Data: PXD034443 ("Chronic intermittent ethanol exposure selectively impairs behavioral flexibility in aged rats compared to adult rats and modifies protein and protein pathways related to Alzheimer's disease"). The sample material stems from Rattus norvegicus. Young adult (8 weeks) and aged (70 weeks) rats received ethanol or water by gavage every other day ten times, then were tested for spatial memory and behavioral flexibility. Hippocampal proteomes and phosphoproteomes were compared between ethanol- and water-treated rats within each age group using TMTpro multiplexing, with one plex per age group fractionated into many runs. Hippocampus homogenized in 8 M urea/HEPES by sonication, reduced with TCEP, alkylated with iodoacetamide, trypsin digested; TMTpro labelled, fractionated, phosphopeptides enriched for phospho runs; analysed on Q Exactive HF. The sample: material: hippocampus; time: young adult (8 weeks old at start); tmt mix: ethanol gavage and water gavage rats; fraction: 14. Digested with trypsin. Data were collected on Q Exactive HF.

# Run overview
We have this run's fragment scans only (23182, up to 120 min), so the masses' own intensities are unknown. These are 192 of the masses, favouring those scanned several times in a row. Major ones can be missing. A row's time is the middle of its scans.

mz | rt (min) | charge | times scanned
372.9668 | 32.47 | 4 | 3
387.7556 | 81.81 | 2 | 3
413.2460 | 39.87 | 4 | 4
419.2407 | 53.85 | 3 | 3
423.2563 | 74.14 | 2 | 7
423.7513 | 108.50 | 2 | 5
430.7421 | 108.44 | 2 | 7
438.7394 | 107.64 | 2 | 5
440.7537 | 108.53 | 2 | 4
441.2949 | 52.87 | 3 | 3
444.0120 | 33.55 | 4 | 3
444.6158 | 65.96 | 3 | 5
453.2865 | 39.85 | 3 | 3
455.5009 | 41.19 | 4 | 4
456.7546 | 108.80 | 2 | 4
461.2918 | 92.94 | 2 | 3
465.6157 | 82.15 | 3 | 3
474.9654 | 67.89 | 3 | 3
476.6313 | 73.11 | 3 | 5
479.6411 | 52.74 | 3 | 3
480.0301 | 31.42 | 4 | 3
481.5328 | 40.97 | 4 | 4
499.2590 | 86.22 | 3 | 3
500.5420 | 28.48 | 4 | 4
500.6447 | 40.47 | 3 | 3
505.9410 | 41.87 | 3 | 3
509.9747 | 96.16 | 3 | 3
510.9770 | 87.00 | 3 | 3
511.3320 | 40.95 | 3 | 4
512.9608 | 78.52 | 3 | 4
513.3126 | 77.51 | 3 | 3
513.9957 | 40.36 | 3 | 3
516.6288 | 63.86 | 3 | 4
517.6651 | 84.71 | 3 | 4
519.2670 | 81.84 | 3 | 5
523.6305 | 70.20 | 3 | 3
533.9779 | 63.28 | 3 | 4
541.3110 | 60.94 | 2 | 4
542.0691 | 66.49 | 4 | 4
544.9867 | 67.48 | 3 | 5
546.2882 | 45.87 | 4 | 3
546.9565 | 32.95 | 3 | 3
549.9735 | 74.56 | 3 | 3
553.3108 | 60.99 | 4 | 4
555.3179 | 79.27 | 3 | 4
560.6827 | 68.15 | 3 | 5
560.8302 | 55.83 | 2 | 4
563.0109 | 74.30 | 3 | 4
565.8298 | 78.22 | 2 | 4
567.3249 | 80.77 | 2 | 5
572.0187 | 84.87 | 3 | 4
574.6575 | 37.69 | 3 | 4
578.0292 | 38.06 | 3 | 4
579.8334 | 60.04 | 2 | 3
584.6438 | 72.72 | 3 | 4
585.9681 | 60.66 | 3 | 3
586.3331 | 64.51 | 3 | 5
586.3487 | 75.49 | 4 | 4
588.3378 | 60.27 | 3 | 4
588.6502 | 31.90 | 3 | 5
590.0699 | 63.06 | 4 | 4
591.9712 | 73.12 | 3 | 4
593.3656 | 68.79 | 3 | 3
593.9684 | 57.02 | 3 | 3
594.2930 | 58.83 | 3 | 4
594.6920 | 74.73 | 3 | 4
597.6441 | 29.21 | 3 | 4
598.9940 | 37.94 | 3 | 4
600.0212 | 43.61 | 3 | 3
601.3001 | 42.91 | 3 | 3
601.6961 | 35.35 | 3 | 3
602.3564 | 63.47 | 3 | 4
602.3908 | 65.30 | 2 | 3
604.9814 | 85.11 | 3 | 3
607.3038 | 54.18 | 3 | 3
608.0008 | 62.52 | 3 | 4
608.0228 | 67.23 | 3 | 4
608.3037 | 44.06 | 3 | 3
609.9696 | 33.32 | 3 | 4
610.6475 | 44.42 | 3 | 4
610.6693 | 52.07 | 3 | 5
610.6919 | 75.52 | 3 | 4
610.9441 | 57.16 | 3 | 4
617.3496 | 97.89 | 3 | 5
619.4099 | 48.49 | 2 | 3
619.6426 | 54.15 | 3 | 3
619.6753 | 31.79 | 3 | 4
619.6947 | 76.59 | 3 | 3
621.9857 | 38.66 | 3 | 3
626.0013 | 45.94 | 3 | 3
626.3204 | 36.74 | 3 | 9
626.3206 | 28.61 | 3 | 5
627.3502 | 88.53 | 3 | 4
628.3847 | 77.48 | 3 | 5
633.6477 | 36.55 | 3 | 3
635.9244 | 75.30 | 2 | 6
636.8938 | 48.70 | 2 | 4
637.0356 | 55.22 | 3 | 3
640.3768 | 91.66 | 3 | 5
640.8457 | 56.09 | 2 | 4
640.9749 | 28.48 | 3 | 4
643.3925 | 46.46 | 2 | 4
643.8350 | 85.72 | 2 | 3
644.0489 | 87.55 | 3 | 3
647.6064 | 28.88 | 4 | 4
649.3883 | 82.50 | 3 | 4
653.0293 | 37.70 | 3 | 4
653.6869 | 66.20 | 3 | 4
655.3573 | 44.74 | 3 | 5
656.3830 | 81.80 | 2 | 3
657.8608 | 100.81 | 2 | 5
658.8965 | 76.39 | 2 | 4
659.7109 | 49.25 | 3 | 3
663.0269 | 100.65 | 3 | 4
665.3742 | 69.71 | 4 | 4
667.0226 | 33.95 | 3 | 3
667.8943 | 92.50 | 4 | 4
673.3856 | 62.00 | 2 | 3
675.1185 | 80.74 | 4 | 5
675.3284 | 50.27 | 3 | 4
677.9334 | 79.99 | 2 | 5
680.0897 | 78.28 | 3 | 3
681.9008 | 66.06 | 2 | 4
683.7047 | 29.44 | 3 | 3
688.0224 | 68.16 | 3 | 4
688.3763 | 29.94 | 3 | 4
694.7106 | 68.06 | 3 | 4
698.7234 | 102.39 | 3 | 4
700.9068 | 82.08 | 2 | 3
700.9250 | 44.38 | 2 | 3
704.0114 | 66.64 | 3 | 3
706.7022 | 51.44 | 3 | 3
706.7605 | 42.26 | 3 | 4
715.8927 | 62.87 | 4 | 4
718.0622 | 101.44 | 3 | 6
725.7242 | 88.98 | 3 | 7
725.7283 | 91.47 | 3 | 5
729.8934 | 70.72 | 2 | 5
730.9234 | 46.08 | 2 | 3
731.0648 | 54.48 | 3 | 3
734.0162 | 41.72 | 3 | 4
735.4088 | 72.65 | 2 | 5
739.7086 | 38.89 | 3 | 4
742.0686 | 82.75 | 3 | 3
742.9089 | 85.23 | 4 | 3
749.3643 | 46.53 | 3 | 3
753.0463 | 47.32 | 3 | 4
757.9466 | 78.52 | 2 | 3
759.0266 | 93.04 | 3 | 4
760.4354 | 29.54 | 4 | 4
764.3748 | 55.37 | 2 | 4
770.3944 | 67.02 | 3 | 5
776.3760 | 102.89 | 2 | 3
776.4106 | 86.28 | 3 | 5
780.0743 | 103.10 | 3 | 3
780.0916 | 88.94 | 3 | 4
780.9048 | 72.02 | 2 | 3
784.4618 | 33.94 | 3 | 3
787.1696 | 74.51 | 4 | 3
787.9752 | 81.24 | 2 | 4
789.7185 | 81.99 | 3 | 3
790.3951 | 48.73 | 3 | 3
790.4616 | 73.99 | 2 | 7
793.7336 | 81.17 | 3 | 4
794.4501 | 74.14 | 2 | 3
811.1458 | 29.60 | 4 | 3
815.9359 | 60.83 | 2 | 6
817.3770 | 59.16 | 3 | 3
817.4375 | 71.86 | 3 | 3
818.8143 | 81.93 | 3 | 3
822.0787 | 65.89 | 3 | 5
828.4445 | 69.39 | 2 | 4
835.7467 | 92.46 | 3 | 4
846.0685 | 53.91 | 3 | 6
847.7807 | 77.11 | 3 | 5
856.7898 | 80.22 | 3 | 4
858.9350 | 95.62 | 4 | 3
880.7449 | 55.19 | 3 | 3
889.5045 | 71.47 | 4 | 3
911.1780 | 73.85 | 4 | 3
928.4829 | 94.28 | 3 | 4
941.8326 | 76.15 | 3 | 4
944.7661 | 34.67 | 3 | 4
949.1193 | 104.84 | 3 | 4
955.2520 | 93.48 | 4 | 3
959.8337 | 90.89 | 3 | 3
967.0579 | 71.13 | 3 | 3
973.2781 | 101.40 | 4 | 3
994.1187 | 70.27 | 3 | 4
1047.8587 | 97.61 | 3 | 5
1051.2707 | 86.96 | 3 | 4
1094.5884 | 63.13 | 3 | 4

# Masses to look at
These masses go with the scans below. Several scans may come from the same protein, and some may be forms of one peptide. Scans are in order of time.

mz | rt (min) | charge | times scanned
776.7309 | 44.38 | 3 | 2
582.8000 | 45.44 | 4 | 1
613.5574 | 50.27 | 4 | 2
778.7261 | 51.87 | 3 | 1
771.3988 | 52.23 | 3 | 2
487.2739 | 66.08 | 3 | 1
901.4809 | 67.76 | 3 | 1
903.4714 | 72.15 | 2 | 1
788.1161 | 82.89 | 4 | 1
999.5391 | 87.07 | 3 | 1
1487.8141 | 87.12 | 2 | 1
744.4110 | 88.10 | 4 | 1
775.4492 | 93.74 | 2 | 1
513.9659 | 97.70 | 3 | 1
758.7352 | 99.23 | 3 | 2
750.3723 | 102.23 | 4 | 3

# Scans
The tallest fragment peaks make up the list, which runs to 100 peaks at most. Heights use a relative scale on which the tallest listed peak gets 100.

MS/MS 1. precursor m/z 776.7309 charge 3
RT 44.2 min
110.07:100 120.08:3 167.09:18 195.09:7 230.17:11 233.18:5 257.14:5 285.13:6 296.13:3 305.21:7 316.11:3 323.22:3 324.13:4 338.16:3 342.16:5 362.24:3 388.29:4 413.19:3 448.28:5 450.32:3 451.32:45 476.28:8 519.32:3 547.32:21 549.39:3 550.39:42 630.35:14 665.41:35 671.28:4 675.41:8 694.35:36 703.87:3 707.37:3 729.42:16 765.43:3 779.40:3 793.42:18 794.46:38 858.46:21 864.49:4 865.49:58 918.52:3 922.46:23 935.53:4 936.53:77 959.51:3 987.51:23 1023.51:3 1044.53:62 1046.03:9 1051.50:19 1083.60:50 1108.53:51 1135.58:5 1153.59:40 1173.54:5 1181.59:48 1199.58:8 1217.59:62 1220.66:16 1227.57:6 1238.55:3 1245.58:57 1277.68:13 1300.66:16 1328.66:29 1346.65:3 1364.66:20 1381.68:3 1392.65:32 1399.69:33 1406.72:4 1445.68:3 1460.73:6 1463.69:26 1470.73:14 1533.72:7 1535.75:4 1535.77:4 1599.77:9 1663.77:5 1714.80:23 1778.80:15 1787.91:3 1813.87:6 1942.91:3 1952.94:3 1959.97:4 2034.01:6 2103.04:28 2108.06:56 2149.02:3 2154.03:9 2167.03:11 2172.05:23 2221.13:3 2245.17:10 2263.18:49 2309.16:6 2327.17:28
Assigned peaks:
451.32	y(1) +K(tmtpro)
550.39	y(2) +V
665.41	y(3) +D
794.46	y(4) +E
865.49	y(5) +A
936.53	y(6) +A
1083.60	y(7) +F
1220.66	y(8) +H
1277.68	y(9) +G
1406.72	y(10) +E
703.87	y(10)++
1535.77	y(11) +E
362.24	b(1) +(tmtpro)-G
476.28	b(2) +N
547.32	b(3) +A
694.35	b(4) +M(ox)
793.42	b(5) +V
922.46	b(6) +E
1051.50	b(7) +E
1108.53	b(8) +G
1245.58	b(9) +H
1392.65	b(10) +F
1463.69	b(11) +A
1663.77	b(13) +AE
1778.80	b(14) +D
918.52	y(6)-H2O
630.35	b(4)-CH4SO
729.42	b(5)-CH4SO
858.46	b(6)-CH4SO
987.51	b(7)-CH4SO
1044.53	b(8)-CH4SO
1181.59	b(9)-CH4SO
1227.57	b(9)-H2O
1328.66	b(10)-CH4SO
1399.69	b(11)-CH4SO
1445.68	b(11)-H2O
1470.73	b(12)-CH4SO
1599.77	b(13)-CH4SO
1714.80	b(14)-CH4SO
1813.87	b(15)-CH4SO
448.28	a(2)
519.32	a(3)
765.43	a(5)
1023.51	a(7)
1217.59	a(9)
1364.66	a(10)
167.09	internal-GH-CO
195.09	internal-GH
257.14	internal-HF-CO
285.13	internal-HF
316.11	internal-EEG
324.13	internal-EGH
342.16	internal-GHF
413.19	internal-GHFA
110.07	imm(H)
120.08	imm(F)
305.21	cleaved tag
First choice: (tmtpro)-GNAM(ox)VEEGHFAAEDVK(tmtpro)
Certainty: 0.99

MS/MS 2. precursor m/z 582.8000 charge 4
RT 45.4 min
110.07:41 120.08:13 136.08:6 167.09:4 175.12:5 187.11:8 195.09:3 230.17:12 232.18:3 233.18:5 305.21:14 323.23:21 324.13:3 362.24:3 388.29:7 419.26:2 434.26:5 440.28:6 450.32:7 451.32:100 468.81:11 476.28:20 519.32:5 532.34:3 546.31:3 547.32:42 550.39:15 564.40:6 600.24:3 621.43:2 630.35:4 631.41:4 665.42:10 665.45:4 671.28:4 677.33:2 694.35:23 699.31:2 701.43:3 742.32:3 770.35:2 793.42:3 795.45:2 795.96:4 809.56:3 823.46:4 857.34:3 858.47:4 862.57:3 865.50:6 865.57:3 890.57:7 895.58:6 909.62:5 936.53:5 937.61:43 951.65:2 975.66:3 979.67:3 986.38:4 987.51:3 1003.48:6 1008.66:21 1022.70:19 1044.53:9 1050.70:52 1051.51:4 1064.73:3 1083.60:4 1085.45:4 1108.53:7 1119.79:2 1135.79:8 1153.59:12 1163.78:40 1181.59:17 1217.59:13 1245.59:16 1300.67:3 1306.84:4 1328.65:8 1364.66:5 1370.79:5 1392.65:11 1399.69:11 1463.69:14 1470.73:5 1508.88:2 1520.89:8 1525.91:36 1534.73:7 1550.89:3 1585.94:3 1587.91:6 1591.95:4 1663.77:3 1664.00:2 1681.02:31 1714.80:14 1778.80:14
Same neutral mass as scan 1, at another charge. The peaks in common include scan 1's b(13), b(14), y(1), y(2), y(3), y(5), y(6) and y(7).
Assigned peaks:
451.32	y(1) +K(tmtpro)
550.39	y(2) +V
665.42	y(3) +D
865.50	y(5) +AE
936.53	y(6) +A
1083.60	y(7) +F
362.24	b(1) +(tmtpro)-G
476.28	b(2) +N
547.32	b(3) +A
694.35	b(4) +M(ox)
793.42	b(5) +V
1051.51	b(7) +EE
1108.53	b(8) +G
1245.59	b(9) +H
1392.65	b(10) +F
1463.69	b(11) +A
1534.73	b(12) +A
1663.77	b(13) +E
1778.80	b(14) +D
630.35	b(4)-CH4SO
677.33	b(4)-NH3
858.47	b(6)-CH4SO
987.51	b(7)-CH4SO
1044.53	b(8)-CH4SO
1181.59	b(9)-CH4SO
1328.65	b(10)-CH4SO
1399.69	b(11)-CH4SO
1470.73	b(12)-CH4SO
1714.80	b(14)-CH4SO
519.32	a(3)
1217.59	a(9)
1364.66	a(10)
324.13	internal-EGH
110.07	imm(H)
120.08	imm(F)
305.21	cleaved tag
First choice: (tmtpro)-GNAM(ox)VEEGHFAAEDVK(tmtpro)
Certainty: 0.99

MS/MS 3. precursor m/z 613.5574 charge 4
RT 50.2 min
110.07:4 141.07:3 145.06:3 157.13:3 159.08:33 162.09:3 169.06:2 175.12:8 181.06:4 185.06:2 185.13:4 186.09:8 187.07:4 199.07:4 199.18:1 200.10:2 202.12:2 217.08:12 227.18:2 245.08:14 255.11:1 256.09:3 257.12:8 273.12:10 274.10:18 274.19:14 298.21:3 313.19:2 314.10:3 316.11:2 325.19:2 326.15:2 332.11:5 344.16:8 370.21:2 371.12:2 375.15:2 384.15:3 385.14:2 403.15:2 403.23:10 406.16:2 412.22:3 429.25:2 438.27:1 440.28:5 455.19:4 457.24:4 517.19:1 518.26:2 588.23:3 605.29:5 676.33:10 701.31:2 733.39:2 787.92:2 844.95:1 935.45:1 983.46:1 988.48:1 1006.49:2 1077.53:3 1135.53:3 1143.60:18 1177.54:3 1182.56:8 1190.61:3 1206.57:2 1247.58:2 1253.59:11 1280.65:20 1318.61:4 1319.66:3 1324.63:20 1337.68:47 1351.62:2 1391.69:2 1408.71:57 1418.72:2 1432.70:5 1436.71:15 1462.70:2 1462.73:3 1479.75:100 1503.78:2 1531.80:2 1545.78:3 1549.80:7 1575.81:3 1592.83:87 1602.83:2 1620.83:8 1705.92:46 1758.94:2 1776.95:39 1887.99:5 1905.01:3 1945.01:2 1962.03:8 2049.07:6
Assigned peaks:
175.12	y(1) +R
274.19	y(2) +V
403.23	y(3) +E
202.12	y(3)++
518.26	y(4) +D
605.29	y(5) +S
676.33	y(6) +A
110.07	imm(H)
First choice: (tmtpro)-SADESGQALLAAGHYASDEVR
Certainty: 0.90

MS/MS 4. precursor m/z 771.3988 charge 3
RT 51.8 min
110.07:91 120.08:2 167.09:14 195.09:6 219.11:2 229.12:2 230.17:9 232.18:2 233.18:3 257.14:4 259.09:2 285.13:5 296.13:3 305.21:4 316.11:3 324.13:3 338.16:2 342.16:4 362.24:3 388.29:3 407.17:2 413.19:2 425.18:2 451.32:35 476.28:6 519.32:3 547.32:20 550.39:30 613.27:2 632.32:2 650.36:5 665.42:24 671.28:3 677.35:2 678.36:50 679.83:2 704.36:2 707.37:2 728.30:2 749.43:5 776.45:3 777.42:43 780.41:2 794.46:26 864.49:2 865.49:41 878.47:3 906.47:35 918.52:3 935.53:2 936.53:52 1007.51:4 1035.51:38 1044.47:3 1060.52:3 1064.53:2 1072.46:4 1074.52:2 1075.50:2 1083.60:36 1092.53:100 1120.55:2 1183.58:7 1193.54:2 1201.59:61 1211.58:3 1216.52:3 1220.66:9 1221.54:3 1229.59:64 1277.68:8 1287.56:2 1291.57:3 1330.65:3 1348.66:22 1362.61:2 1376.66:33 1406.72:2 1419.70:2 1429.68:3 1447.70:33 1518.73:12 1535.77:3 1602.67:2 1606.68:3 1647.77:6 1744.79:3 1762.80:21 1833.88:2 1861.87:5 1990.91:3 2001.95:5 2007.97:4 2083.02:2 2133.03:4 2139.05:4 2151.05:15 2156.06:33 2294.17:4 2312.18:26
Compared with scan 1, the neutral mass is about 16.00 Da lighter. Recurring here: scan 1's y(4), y(5), y(6), y(7), y(8), y(9), y(10) and y(11). Moved by the same mass: scan 1's b(4) to 678.36, b(5) to 777.42, b(6) to 906.47, b(7) to 1035.51, b(8) to 1092.53.
Assigned peaks:
451.32	y(1) +K(tmtpro)
550.39	y(2) +V
665.42	y(3) +D
794.46	y(4) +E
865.49	y(5) +A
936.53	y(6) +A
1083.60	y(7) +F
1220.66	y(8) +H
1277.68	y(9) +G
1406.72	y(10) +E
1535.77	y(11) +E
362.24	b(1) +(tmtpro)-G
476.28	b(2) +N
547.32	b(3) +A
678.36	b(4) +M
777.42	b(5) +V
906.47	b(6) +E
1035.51	b(7) +E
1092.53	b(8) +G
1229.59	b(9) +H
1376.66	b(10) +F
1447.70	b(11) +A
1518.73	b(12) +A
1647.77	b(13) +E
1762.80	b(14) +D
1861.87	b(15) +V
776.45	y(4)-H2O
918.52	y(6)-H2O
1074.52	b(8)-H2O
1075.50	b(8)-NH3
1211.58	b(9)-H2O
679.83	b(10)-H2O++
1429.68	b(11)-H2O
1744.79	b(14)-H2O
519.32	a(3)
650.36	a(4)
749.43	a(5)
878.47	a(6)
1007.51	a(7)
1064.53	a(8)
1201.59	a(9)
1348.66	a(10)
1419.70	a(11)
1833.88	a(15)
2312.18	precursor
167.09	internal-GH-CO
195.09	internal-GH
219.11	internal-FA
229.12	internal-VE
257.14	internal-HF-CO
259.09	internal-EE
285.13	internal-HF
316.11	internal-EEG
324.13	internal-EGH
342.16	internal-GHF
413.19	internal-GHFA
110.07	imm(H)
120.08	imm(F)
305.21	cleaved tag
First choice: (tmtpro)-GNAMVEEGHFAAEDVK(tmtpro)
Certainty: 0.99

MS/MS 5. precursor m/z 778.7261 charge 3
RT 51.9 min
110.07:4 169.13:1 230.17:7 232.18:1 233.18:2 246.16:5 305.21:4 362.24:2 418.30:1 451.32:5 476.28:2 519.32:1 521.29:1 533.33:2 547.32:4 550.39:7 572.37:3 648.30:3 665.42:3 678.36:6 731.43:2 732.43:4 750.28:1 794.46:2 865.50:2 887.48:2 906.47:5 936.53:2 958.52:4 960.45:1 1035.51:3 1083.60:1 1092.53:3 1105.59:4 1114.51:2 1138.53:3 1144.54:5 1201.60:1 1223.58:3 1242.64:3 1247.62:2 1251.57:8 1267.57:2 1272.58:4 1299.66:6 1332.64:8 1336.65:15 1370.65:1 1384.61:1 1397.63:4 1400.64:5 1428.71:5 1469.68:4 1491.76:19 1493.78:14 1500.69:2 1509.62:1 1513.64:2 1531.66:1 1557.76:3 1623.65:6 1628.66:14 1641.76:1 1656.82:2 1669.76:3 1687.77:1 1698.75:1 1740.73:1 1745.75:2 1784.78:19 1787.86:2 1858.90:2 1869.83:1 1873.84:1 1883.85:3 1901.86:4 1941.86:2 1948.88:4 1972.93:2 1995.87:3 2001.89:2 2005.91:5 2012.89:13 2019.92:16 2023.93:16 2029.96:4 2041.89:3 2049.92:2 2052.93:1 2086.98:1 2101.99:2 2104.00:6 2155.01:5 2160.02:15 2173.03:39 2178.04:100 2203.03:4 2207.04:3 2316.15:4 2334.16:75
Assigned peaks: none made
First choice: none found

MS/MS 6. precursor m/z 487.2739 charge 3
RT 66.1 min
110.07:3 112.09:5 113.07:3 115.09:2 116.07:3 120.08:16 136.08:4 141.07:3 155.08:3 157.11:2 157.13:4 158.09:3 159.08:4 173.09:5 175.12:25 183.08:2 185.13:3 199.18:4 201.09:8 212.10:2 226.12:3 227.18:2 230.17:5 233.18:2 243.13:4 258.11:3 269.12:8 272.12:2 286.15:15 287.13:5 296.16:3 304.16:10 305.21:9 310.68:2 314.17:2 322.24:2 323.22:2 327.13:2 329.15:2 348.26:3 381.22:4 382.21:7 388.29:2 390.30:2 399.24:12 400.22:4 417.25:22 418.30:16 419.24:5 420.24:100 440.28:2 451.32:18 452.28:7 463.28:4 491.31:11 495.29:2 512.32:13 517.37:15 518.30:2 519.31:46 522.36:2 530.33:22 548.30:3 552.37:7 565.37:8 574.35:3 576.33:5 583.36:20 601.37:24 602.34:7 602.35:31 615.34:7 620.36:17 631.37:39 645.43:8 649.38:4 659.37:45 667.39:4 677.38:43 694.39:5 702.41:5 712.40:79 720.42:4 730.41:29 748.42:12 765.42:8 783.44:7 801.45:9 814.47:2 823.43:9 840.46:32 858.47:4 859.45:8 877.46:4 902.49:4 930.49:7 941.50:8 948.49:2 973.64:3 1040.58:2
Assigned peaks:
175.12	y(1) +R
286.15	y(2) +E(-h2o)
399.24	y(3) +L
512.32	y(4) +L
583.36	y(5) +A
712.40	y(6) +E
783.44	y(7) +A
840.46	y(8) +G
941.50	y(9) +T
1040.58	y(10) +V
420.24	b(1) +(tmtpro)-D
519.31	b(2) +V
620.36	b(3) +T
677.38	b(4) +G
748.42	b(5) +A
877.46	b(6) +E
948.49	b(7) +A
157.11	y(1)-H2O
158.09	y(1)-NH3
269.12	y(2)-NH3
381.22	y(3)-H2O
382.21	y(3)-NH3
495.29	y(4)-NH3
694.39	y(6)-H2O
765.42	y(7)-H2O
823.43	y(8)-NH3
602.35	b(3)-H2O
659.37	b(4)-H2O
730.41	b(5)-H2O
859.45	b(6)-H2O
930.49	b(7)-H2O
491.31	a(2)
649.38	a(4)
720.42	a(5)
141.07	internal-TG-H2O
157.13	internal-AL-CO
159.08	internal-TG
173.09	internal-AE-CO
183.08	internal-AE-H2O
185.13	internal-AL
199.18	internal-LL-CO
201.09	internal-AE
227.18	internal-LL
258.11	internal-GAE
272.12	internal-AEA
296.16	internal-EAL-H2O
314.17	internal-EAL
329.15	internal-GAEA
112.09	imm(R-NH3)
305.21	cleaved tag
First choice: (tmtpro)-DVTGAEALLE(-h2o)R
Certainty: 0.75
Also possible: (tmtpro)-DVTGAE(-h2o)ALLER - 0.10

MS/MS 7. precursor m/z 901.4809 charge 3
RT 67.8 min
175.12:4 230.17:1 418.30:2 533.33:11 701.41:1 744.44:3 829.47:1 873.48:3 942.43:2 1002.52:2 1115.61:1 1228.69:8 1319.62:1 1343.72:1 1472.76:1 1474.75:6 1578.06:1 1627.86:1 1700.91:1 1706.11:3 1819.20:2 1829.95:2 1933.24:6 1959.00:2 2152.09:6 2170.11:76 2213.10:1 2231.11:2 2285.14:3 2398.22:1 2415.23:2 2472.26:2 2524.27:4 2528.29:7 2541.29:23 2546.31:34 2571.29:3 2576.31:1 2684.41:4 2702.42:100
Assigned peaks:
175.12	y(1) +R
744.44	y(7)
873.48	y(8) +E
1002.52	y(9) +E
1115.61	y(10) +L
1228.69	y(11) +L
1343.72	y(12) +N(deam)
1472.76	y(13) +E
2170.11	y(20)
2285.14	y(21) +D
418.30	b(1) +(tmtpro)-L
533.33	b(2) +D
701.41	b(4) +PA
829.47	b(5) +Q
1474.75	b(11)
1700.91	b(13) +LL
1829.95	b(14) +E
1959.00	b(15) +E
2231.11	b(18) +QGS
2415.23	b(20) +IA
2152.09	y(20)-H2O
2213.10	b(18)-H2O
2398.22	b(20)-NH3
2702.42	precursor
First choice: (tmtpro)-LDPAQSASREN(deam)LLEEQGSIALR
Certainty: 0.99

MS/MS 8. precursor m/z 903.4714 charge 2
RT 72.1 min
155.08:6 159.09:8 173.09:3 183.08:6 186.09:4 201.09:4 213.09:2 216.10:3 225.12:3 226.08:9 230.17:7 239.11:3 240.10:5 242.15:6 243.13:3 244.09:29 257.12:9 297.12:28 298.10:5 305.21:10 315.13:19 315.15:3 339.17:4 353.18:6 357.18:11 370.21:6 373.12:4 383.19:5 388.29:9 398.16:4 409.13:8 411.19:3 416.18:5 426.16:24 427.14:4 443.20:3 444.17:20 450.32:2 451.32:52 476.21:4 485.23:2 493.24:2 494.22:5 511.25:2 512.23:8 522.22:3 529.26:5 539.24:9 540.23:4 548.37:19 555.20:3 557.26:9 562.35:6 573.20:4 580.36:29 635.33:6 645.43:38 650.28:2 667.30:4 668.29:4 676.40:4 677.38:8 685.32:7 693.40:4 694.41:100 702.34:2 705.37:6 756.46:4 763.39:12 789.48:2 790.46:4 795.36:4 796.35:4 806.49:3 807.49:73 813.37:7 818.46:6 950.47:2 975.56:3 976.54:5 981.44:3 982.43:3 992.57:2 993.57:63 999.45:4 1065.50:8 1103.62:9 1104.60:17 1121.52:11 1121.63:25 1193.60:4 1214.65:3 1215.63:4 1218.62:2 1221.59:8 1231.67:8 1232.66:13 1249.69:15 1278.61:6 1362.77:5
Assigned peaks:
451.32	y(1) +K(tmtpro)
580.36	y(2) +E
694.41	y(3) +N
807.49	y(4) +I
993.57	y(5) +W
1121.63	y(6) +Q
1249.69	y(7) +Q
1362.77	y(8) +L
201.09	b(2) +EA
315.13	b(3) +N
444.17	b(4) +E
557.26	b(5) +L
685.32	b(6) +Q
813.37	b(7) +Q
999.45	b(8) +W
562.35	y(2)-H2O
676.40	y(3)-H2O
677.38	y(3)-NH3
789.48	y(4)-H2O
790.46	y(4)-NH3
975.56	y(5)-H2O
976.54	y(5)-NH3
1103.62	y(6)-H2O
1104.60	y(6)-NH3
1231.67	y(7)-H2O
1232.66	y(7)-NH3
183.08	b(2)-H2O
297.12	b(3)-H2O
298.10	b(3)-NH3
426.16	b(4)-H2O
427.14	b(4)-NH3
539.24	b(5)-H2O
540.23	b(5)-NH3
667.30	b(6)-H2O
668.29	b(6)-NH3
795.36	b(7)-H2O
796.35	b(7)-NH3
981.44	b(8)-H2O
982.43	b(8)-NH3
173.09	a(2)
416.18	a(4)
529.26	a(5)
186.09	internal-AN
216.10	internal-NE-CO
225.12	internal-EL-H2O
226.08	internal-NE-H2O
242.15	internal-LQ
243.13	internal-EL
244.09	internal-NE
257.12	internal-QQ
315.15	internal-QW
339.17	internal-NEL-H2O
357.18	internal-NEL
370.21	internal-LQQ
443.20	internal-QQW
485.23	internal-NELQ
159.09	imm(W)
305.21	cleaved tag
First choice: EANELQQWINEK(tmtpro)
Certainty: 0.99

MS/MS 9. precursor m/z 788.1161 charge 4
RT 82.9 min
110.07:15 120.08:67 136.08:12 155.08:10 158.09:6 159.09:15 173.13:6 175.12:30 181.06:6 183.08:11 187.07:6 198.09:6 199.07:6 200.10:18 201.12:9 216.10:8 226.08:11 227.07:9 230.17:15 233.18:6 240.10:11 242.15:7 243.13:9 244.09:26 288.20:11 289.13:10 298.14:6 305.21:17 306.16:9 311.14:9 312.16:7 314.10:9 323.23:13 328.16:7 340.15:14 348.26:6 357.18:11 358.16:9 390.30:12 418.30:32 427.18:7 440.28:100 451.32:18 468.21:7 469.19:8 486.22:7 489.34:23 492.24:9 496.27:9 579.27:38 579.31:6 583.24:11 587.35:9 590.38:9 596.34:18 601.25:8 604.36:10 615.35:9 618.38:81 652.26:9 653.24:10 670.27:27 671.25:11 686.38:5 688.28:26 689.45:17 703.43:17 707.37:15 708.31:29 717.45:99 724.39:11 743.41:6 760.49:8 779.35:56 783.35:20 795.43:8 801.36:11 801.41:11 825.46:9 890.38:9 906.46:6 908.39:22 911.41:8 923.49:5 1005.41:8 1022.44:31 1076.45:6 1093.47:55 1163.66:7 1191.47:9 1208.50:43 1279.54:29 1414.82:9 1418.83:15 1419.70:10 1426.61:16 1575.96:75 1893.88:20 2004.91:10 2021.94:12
Assigned peaks:
175.12	y(1) +R
306.16	y(2) +M
492.24	y(3) +W
579.27	y(4) +S
708.31	y(5) +E
779.35	y(6) +A
908.39	y(7) +E
1022.44	y(8) +N
1093.47	y(9) +A
1208.50	y(10) +D
1279.54	y(11) +A
1426.61	y(12) +F
158.09	y(1)-NH3
289.13	y(2)-NH3
890.38	y(7)-H2O
1005.41	y(8)-NH3
1076.45	y(9)-NH3
1191.47	y(10)-NH3
328.16	internal-QAQ
340.15	internal-DLE-H2O
358.16	internal-DLE
120.08	imm(F)
136.08	imm(Y)
159.09	imm(W)
305.21	cleaved tag
First choice: (tmtpro)-QDLEDSLQAQQYFADANEAESWMR
Certainty: 0.99

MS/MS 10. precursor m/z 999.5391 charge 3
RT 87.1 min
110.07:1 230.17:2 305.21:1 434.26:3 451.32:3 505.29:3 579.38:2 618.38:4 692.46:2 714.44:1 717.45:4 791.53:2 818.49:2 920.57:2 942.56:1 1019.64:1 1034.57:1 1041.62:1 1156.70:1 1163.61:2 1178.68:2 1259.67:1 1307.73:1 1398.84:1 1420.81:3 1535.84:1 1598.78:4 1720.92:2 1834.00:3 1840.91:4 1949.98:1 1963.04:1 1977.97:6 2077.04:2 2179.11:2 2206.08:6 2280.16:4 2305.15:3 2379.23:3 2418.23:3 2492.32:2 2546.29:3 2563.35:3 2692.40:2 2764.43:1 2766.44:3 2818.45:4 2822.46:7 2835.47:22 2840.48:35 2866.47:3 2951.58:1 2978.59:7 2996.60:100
Assigned peaks:
451.32	y(1) +K(tmtpro)
579.38	y(2) +Q
692.46	y(3) +L
791.53	y(4) +V
920.57	y(5) +E
1019.64	y(6) +V
1156.70	y(7) +H
1398.84	y(9) +LE
1535.84	y(10) +D(na)
1720.92	y(12) +GQ
1834.00	y(13) +L
1963.04	y(14) +E
2179.11	y(16) +SE
2280.16	y(17) +T
2379.23	y(18) +V
2492.32	y(19) +I
2563.35	y(20) +A
434.26	b(1) +(tmtpro)-E
505.29	b(2) +A
618.38	b(3) +I
717.45	b(4) +V
818.49	b(5) +T
1034.57	b(7) +SE
1163.61	b(8) +E
1598.78	b(12)
1840.91	b(14) +LE
1977.97	b(15) +H
2077.04	b(16) +V
2206.08	b(17) +E
2305.15	b(18) +V
2418.23	b(19) +L
2546.29	b(20) +Q
1949.98	a(15)
2996.60	precursor
110.07	imm(H)
305.21	cleaved tag
First choice: (tmtpro)-EAIVTSEELGQDLEHVEVLQK(tmtpro) and a sodium ion in place of a proton (+21.982 Da), position not fixed by the fragments
Certainty: 0.90

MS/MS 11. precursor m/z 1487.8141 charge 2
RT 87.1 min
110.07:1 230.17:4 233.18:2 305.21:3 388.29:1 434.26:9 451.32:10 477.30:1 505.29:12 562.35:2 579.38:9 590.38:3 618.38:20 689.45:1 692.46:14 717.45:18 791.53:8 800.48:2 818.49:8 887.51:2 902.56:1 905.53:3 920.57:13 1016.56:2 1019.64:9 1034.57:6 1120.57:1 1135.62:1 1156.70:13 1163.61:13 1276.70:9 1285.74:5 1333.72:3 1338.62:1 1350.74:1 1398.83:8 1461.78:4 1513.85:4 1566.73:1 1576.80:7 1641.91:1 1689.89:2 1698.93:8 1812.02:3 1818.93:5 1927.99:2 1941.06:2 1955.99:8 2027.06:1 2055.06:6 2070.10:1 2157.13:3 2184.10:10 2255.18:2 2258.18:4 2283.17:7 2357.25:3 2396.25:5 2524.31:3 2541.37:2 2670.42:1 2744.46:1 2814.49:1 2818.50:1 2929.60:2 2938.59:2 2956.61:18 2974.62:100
Compared with scan 10, the neutral mass is about 21.98 Da lighter. The peaks in common include scan 10's y(1), y(2), y(3), y(4), y(5), y(6), y(7) and y(9). Moved by the same mass: that scan's b(12) to 1576.80, b(14) to 1818.93, b(15) to 1955.99, b(16) to 2055.06, b(17) to 2184.10.
Assigned peaks:
451.32	y(1) +K(tmtpro)
579.38	y(2) +Q
692.46	y(3) +L
791.53	y(4) +V
920.57	y(5) +E
1019.64	y(6) +V
1156.70	y(7) +H
1285.74	y(8) +E
1398.83	y(9) +L
1513.85	y(10) +D
1641.91	y(11) +Q
1698.93	y(12) +G
1812.02	y(13) +L
1941.06	y(14) +E
2070.10	y(15) +E
2157.13	y(16) +S
2258.18	y(17) +T
2357.25	y(18) +V
2541.37	y(20) +AI
434.26	b(1) +(tmtpro)-E
505.29	b(2) +A
618.38	b(3) +I
717.45	b(4) +V
818.49	b(5) +T
905.53	b(6) +S
1034.57	b(7) +E
1163.61	b(8) +E
1276.70	b(9) +L
1333.72	b(10) +G
1461.78	b(11) +Q
1576.80	b(12) +D
1689.89	b(13) +L
1818.93	b(14) +E
1955.99	b(15) +H
2055.06	b(16) +V
2184.10	b(17) +E
2283.17	b(18) +V
2396.25	b(19) +L
2524.31	b(20) +Q
562.35	y(2)-NH3
902.56	y(5)-H2O
800.48	b(5)-H2O
887.51	b(6)-H2O
1016.56	b(7)-H2O
477.30	a(2)
590.38	a(3)
689.45	a(4)
1135.62	a(8)
1927.99	a(15)
2027.06	a(16)
2255.18	a(18)
2974.62	precursor
110.07	imm(H)
305.21	cleaved tag
First choice: (tmtpro)-EAIVTSEELGQDLEHVEVLQK(tmtpro)
Certainty: 0.99

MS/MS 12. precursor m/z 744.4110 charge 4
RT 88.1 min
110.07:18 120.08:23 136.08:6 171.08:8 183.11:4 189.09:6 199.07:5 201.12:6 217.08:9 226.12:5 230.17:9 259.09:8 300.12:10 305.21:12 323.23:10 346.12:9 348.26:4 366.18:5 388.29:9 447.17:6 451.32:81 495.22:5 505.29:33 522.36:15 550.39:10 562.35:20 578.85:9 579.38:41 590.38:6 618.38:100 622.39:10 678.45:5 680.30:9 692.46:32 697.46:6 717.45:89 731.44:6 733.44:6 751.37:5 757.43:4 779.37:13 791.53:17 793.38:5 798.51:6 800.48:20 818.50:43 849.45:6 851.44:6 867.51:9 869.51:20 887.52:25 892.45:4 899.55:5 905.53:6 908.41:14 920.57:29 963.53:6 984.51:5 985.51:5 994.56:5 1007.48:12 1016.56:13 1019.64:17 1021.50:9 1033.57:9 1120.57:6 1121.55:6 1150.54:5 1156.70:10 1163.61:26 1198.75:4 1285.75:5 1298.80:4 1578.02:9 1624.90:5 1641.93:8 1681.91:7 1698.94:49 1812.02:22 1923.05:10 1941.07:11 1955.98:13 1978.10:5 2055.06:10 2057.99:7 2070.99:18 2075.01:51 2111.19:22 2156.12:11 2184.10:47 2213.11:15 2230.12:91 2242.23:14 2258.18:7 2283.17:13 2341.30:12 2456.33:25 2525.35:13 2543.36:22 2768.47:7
Same neutral mass as scan 11, in a different charge state. Recurring here: scan 11's y(5), y(6), y(7), y(8), y(12), y(13), y(14) and y(17).
Assigned peaks:
451.32	y(1) +K(tmtpro)
579.38	y(2) +Q
692.46	y(3) +L
791.53	y(4) +V
920.57	y(5) +E
1019.64	y(6) +V
1156.70	y(7) +H
578.85	y(7)++
1285.75	y(8) +E
757.43	y(10)++ +DL
1698.94	y(12) +GQ
1812.02	y(13) +L
1941.07	y(14) +E
2258.18	y(17) +TSE
505.29	b(2) +(tmtpro)-EA
618.38	b(3) +I
717.45	b(4) +V
818.50	b(5) +T
905.53	b(6) +S
1163.61	b(8) +EE
1955.98	b(15)
2055.06	b(16) +V
2184.10	b(17) +E
2283.17	b(18) +V
562.35	y(2)-NH3
1624.90	y(11)-NH3
1681.91	y(12)-NH3
1923.05	y(14)-H2O
800.48	b(5)-H2O
887.52	b(6)-H2O
1016.56	b(7)-H2O
590.38	a(3)
171.08	internal-TS-H2O
183.11	internal-VT-H2O
189.09	internal-TS
199.07	internal-SE-H2O
201.12	internal-VT
217.08	internal-SE
259.09	internal-EE
346.12	internal-SEE
366.18	internal-EHV
447.17	internal-TSEE
495.22	internal-DLEH
110.07	imm(H)
305.21	cleaved tag
First choice: (tmtpro)-EAIVTSEELGQDLEHVEVLQK(tmtpro)
Certainty: 0.99

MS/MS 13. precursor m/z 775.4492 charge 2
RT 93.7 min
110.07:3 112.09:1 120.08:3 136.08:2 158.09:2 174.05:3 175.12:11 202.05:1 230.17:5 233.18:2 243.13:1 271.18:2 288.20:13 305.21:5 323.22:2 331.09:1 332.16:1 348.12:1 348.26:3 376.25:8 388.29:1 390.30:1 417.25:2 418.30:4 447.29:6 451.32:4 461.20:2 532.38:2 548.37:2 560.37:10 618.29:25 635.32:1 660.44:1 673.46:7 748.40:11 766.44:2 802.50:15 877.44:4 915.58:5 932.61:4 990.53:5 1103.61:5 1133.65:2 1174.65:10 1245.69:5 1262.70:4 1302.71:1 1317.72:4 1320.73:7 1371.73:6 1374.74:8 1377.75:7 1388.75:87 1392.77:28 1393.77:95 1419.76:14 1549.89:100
Assigned peaks:
175.12	y(1) +R
288.20	y(2) +L
417.25	y(3) +E
635.32	y(4) +W(diox)
748.40	y(5) +L
877.44	y(6) +E
990.53	y(7) +L
1103.61	y(8) +L
1174.65	y(9) +A
376.25	b(1) +(tmtpro)-A
447.29	b(2) +A
560.37	b(3) +L
673.46	b(4) +L
802.50	b(5) +E
915.58	b(6) +L
1133.65	b(7) +W(diox)
1262.70	b(8) +E
158.09	y(1)-NH3
271.18	y(2)-NH3
618.29	y(4)-NH3
348.26	a(1)
532.38	a(3)
766.44	precursor-H2O++
1549.89	precursor
461.20	internal-ELW(diox)
112.09	imm(R-NH3)
305.21	cleaved tag
First choice: (tmtpro)-AALLELW(diox)ELR
Certainty: 0.90

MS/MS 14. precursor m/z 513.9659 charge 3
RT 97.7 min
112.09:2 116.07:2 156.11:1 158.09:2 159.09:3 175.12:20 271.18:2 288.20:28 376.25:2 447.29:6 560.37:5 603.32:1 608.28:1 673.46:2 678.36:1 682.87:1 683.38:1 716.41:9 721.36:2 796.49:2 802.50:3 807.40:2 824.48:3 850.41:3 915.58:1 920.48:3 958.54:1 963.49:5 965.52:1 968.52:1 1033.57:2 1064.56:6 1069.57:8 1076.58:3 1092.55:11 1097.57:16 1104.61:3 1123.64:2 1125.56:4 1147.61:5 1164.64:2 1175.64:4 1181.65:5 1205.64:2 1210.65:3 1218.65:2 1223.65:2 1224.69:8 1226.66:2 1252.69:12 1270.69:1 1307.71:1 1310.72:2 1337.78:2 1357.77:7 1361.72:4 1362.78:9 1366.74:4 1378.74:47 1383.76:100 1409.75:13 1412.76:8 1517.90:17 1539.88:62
Compared with scan 13, this peptide measures about 10.01 Da lighter. Recurring here: that scan's b(1), b(2), b(3), b(4), y(1) and y(2). Moved by the same mass: that scan's b(7) to 1123.64, b(8) to 1252.69, y(9) to 1164.64.
Assigned peaks:
175.12	y(1) +R
288.20	y(2) +L
603.32	y(4) +WE
716.41	y(5) +L
1164.64	y(9)
376.25	b(1) +(tmtpro)-A
447.29	b(2) +A
560.37	b(3) +L
673.46	b(4) +L
824.48	b(5) +E(na)
1123.64	b(7) +LW
1252.69	b(8) +E
158.09	y(1)-NH3
271.18	y(2)-NH3
850.41	y(6)-NH3
963.49	y(7)-NH3
1076.58	y(8)-NH3
1147.61	y(9)-NH3
796.49	a(5)
1224.69	a(8)
1539.88	precursor
112.09	imm(R-NH3)
159.09	imm(W)
First choice: (tmtpro)-AALLELWELR and a sodium ion in place of a proton (+21.982 Da), position not fixed by the fragments
Certainty: 0.90

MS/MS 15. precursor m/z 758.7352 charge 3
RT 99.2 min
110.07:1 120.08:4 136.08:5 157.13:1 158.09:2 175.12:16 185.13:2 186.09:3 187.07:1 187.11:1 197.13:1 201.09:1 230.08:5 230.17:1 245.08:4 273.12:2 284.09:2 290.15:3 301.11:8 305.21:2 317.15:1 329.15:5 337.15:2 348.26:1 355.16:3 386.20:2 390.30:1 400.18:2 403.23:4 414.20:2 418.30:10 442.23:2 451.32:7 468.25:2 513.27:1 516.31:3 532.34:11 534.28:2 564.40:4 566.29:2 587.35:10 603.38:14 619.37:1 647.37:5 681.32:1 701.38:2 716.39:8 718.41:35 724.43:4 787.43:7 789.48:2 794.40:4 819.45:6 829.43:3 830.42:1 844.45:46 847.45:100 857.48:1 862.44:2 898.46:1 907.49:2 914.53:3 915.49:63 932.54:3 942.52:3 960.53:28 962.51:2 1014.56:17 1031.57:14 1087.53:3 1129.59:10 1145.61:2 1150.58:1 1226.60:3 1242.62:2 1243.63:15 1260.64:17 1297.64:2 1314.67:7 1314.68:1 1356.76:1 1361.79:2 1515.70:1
Assigned peaks:
175.12	y(1) +R
290.15	y(2) +D
403.23	y(3) +L
516.31	y(4) +L
587.35	y(5) +A
716.39	y(6) +E
787.43	y(7) +A
844.45	y(8) +G
915.49	y(9) +A
1014.56	y(10) +V
1129.59	y(11) +D
1243.63	y(12) +N
1314.67	y(13) +A
418.30	b(1) +(tmtpro)-I
532.34	b(2) +N
603.38	b(3) +A
718.41	b(4) +D
847.45	b(5) +E
960.53	b(6) +L
1031.57	b(7) +A
1145.61	b(8) +N
1260.64	b(9) +D
158.09	y(1)-NH3
273.12	y(2)-NH3
386.20	y(3)-NH3
898.46	y(9)-NH3
1226.60	y(12)-NH3
1297.64	y(13)-NH3
701.38	b(4)-NH3
829.43	b(5)-H2O
830.42	b(5)-NH3
942.52	b(6)-H2O
1242.62	b(9)-H2O
390.30	a(1)
819.45	a(5)
932.54	a(6)
157.13	internal-LA-CO
185.13	internal-LA
186.09	internal-NA
187.07	internal-AD
201.09	internal-AE
230.08	internal-ND
245.08	internal-DE
301.11	internal-NAD
329.15	internal-NDV
400.18	internal-ANDV
414.20	internal-LAND
305.21	cleaved tag
First choice: (tmtpro)-INADELANDVAGAEALLDR
Certainty: 0.99

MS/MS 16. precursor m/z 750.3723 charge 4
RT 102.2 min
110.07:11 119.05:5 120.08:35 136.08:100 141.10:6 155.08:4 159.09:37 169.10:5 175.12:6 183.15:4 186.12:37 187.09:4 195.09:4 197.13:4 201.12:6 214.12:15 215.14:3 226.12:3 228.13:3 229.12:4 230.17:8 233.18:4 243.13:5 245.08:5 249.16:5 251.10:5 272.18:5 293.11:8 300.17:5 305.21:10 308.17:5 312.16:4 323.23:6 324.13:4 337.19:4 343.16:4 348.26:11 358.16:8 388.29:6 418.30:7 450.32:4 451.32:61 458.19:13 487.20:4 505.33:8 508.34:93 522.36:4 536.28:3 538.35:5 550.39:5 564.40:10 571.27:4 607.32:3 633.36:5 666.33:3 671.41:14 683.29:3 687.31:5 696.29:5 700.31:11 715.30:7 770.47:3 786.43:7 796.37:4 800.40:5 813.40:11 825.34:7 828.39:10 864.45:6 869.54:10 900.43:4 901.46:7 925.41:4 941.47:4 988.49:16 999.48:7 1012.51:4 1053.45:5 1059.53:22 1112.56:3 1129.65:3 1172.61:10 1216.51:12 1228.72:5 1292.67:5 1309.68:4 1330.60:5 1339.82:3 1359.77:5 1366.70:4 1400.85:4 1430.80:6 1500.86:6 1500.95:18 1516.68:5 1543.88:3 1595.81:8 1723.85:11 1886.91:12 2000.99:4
Assigned peaks:
451.32	y(1) +K(tmtpro)
508.34	y(2) +G
671.41	y(3) +Y
786.43	y(4) +D
901.46	y(5) +D
988.49	y(6) +S
1059.53	y(7) +A
1172.61	y(8) +L
1309.68	y(9) +H
1366.70	y(10) +G
1723.85	y(13) +EVE
1886.91	y(14) +Y
214.12	b(2) +NV
343.16	b(3) +E
458.19	b(4) +D
571.27	b(5) +I
700.31	b(6) +E
813.40	b(7) +L
999.48	b(8) +W
1112.56	b(9) +L
683.29	b(6)-NH3
796.37	b(7)-NH3
186.12	a(2)
195.09	internal-GH
201.12	internal-VE-CO
215.14	internal-IE-CO
229.12	internal-VE
243.13	internal-IE
245.08	internal-ED
272.18	internal-LW-CO
293.11	internal-YE
300.17	internal-LW
308.17	internal-GHL
324.13	internal-EGH
358.16	internal-EDI
487.20	internal-EDIE
110.07	imm(H)
136.08	imm(Y)
159.09	imm(W)
305.21	cleaved tag
First choice: NVEDIELWLYEVEGHLASDDYGK(tmtpro)
Certainty: 0.99

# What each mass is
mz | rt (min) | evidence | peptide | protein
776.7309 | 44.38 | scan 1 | (tmtpro)-GNAM(ox)VEEGHFAAEDVK(tmtpro) | Sptan1
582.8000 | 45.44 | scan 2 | (tmtpro)-GNAM(ox)VEEGHFAAEDVK(tmtpro) | Sptan1
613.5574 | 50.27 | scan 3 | (tmtpro)-SADESGQALLAAGHYASDEVR | Sptan1
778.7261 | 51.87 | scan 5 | no label | -
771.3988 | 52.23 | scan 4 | (tmtpro)-GNAMVEEGHFAAEDVK(tmtpro) | Sptan1
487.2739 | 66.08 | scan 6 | (tmtpro)-DVTGAEALLE(-h2o)R (site uncertain) | Sptan1
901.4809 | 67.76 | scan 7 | (tmtpro)-LDPAQSASREN(deam)LLEEQGSIALR | Sptan1
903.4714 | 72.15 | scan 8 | EANELQQWINEK(tmtpro) | Sptan1
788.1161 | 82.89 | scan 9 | (tmtpro)-QDLEDSLQAQQYFADANEAESWMR | Sptan1
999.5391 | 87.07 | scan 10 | (tmtpro)-EAIVTSEELGQDLEHVEVLQK(tmtpro) with a sodium ion in place of a proton (+21.982 Da) (unlocalised) | Sptan1
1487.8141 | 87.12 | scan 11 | (tmtpro)-EAIVTSEELGQDLEHVEVLQK(tmtpro) | Sptan1
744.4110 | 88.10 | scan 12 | (tmtpro)-EAIVTSEELGQDLEHVEVLQK(tmtpro) | Sptan1
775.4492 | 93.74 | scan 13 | (tmtpro)-AALLELW(diox)ELR | Sptan1
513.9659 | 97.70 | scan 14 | (tmtpro)-AALLELWELR, carrying a sodium ion in place of a proton (+21.982 Da) at an undetermined site | Sptan1
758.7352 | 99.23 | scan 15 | (tmtpro)-INADELANDVAGAEALLDR | Sptan1
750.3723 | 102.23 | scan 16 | NVEDIELWLYEVEGHLASDDYGK(tmtpro) | Sptan1

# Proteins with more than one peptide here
- Scans 1, 2, 3, 4, 6, 7, 8, 9, 10, 11, 12, 13, 14, 15 and 16: 10 peptides of Spectrin alpha chain, non-erythrocytic 1 (Sptan1, P16086). These scans cover residues 169-189, 384-402, 419-439, 450-459, 686-708, 847-862, 884-907, 1024-1045, 1099-1110 and 1370-1380 of its 2472 residues.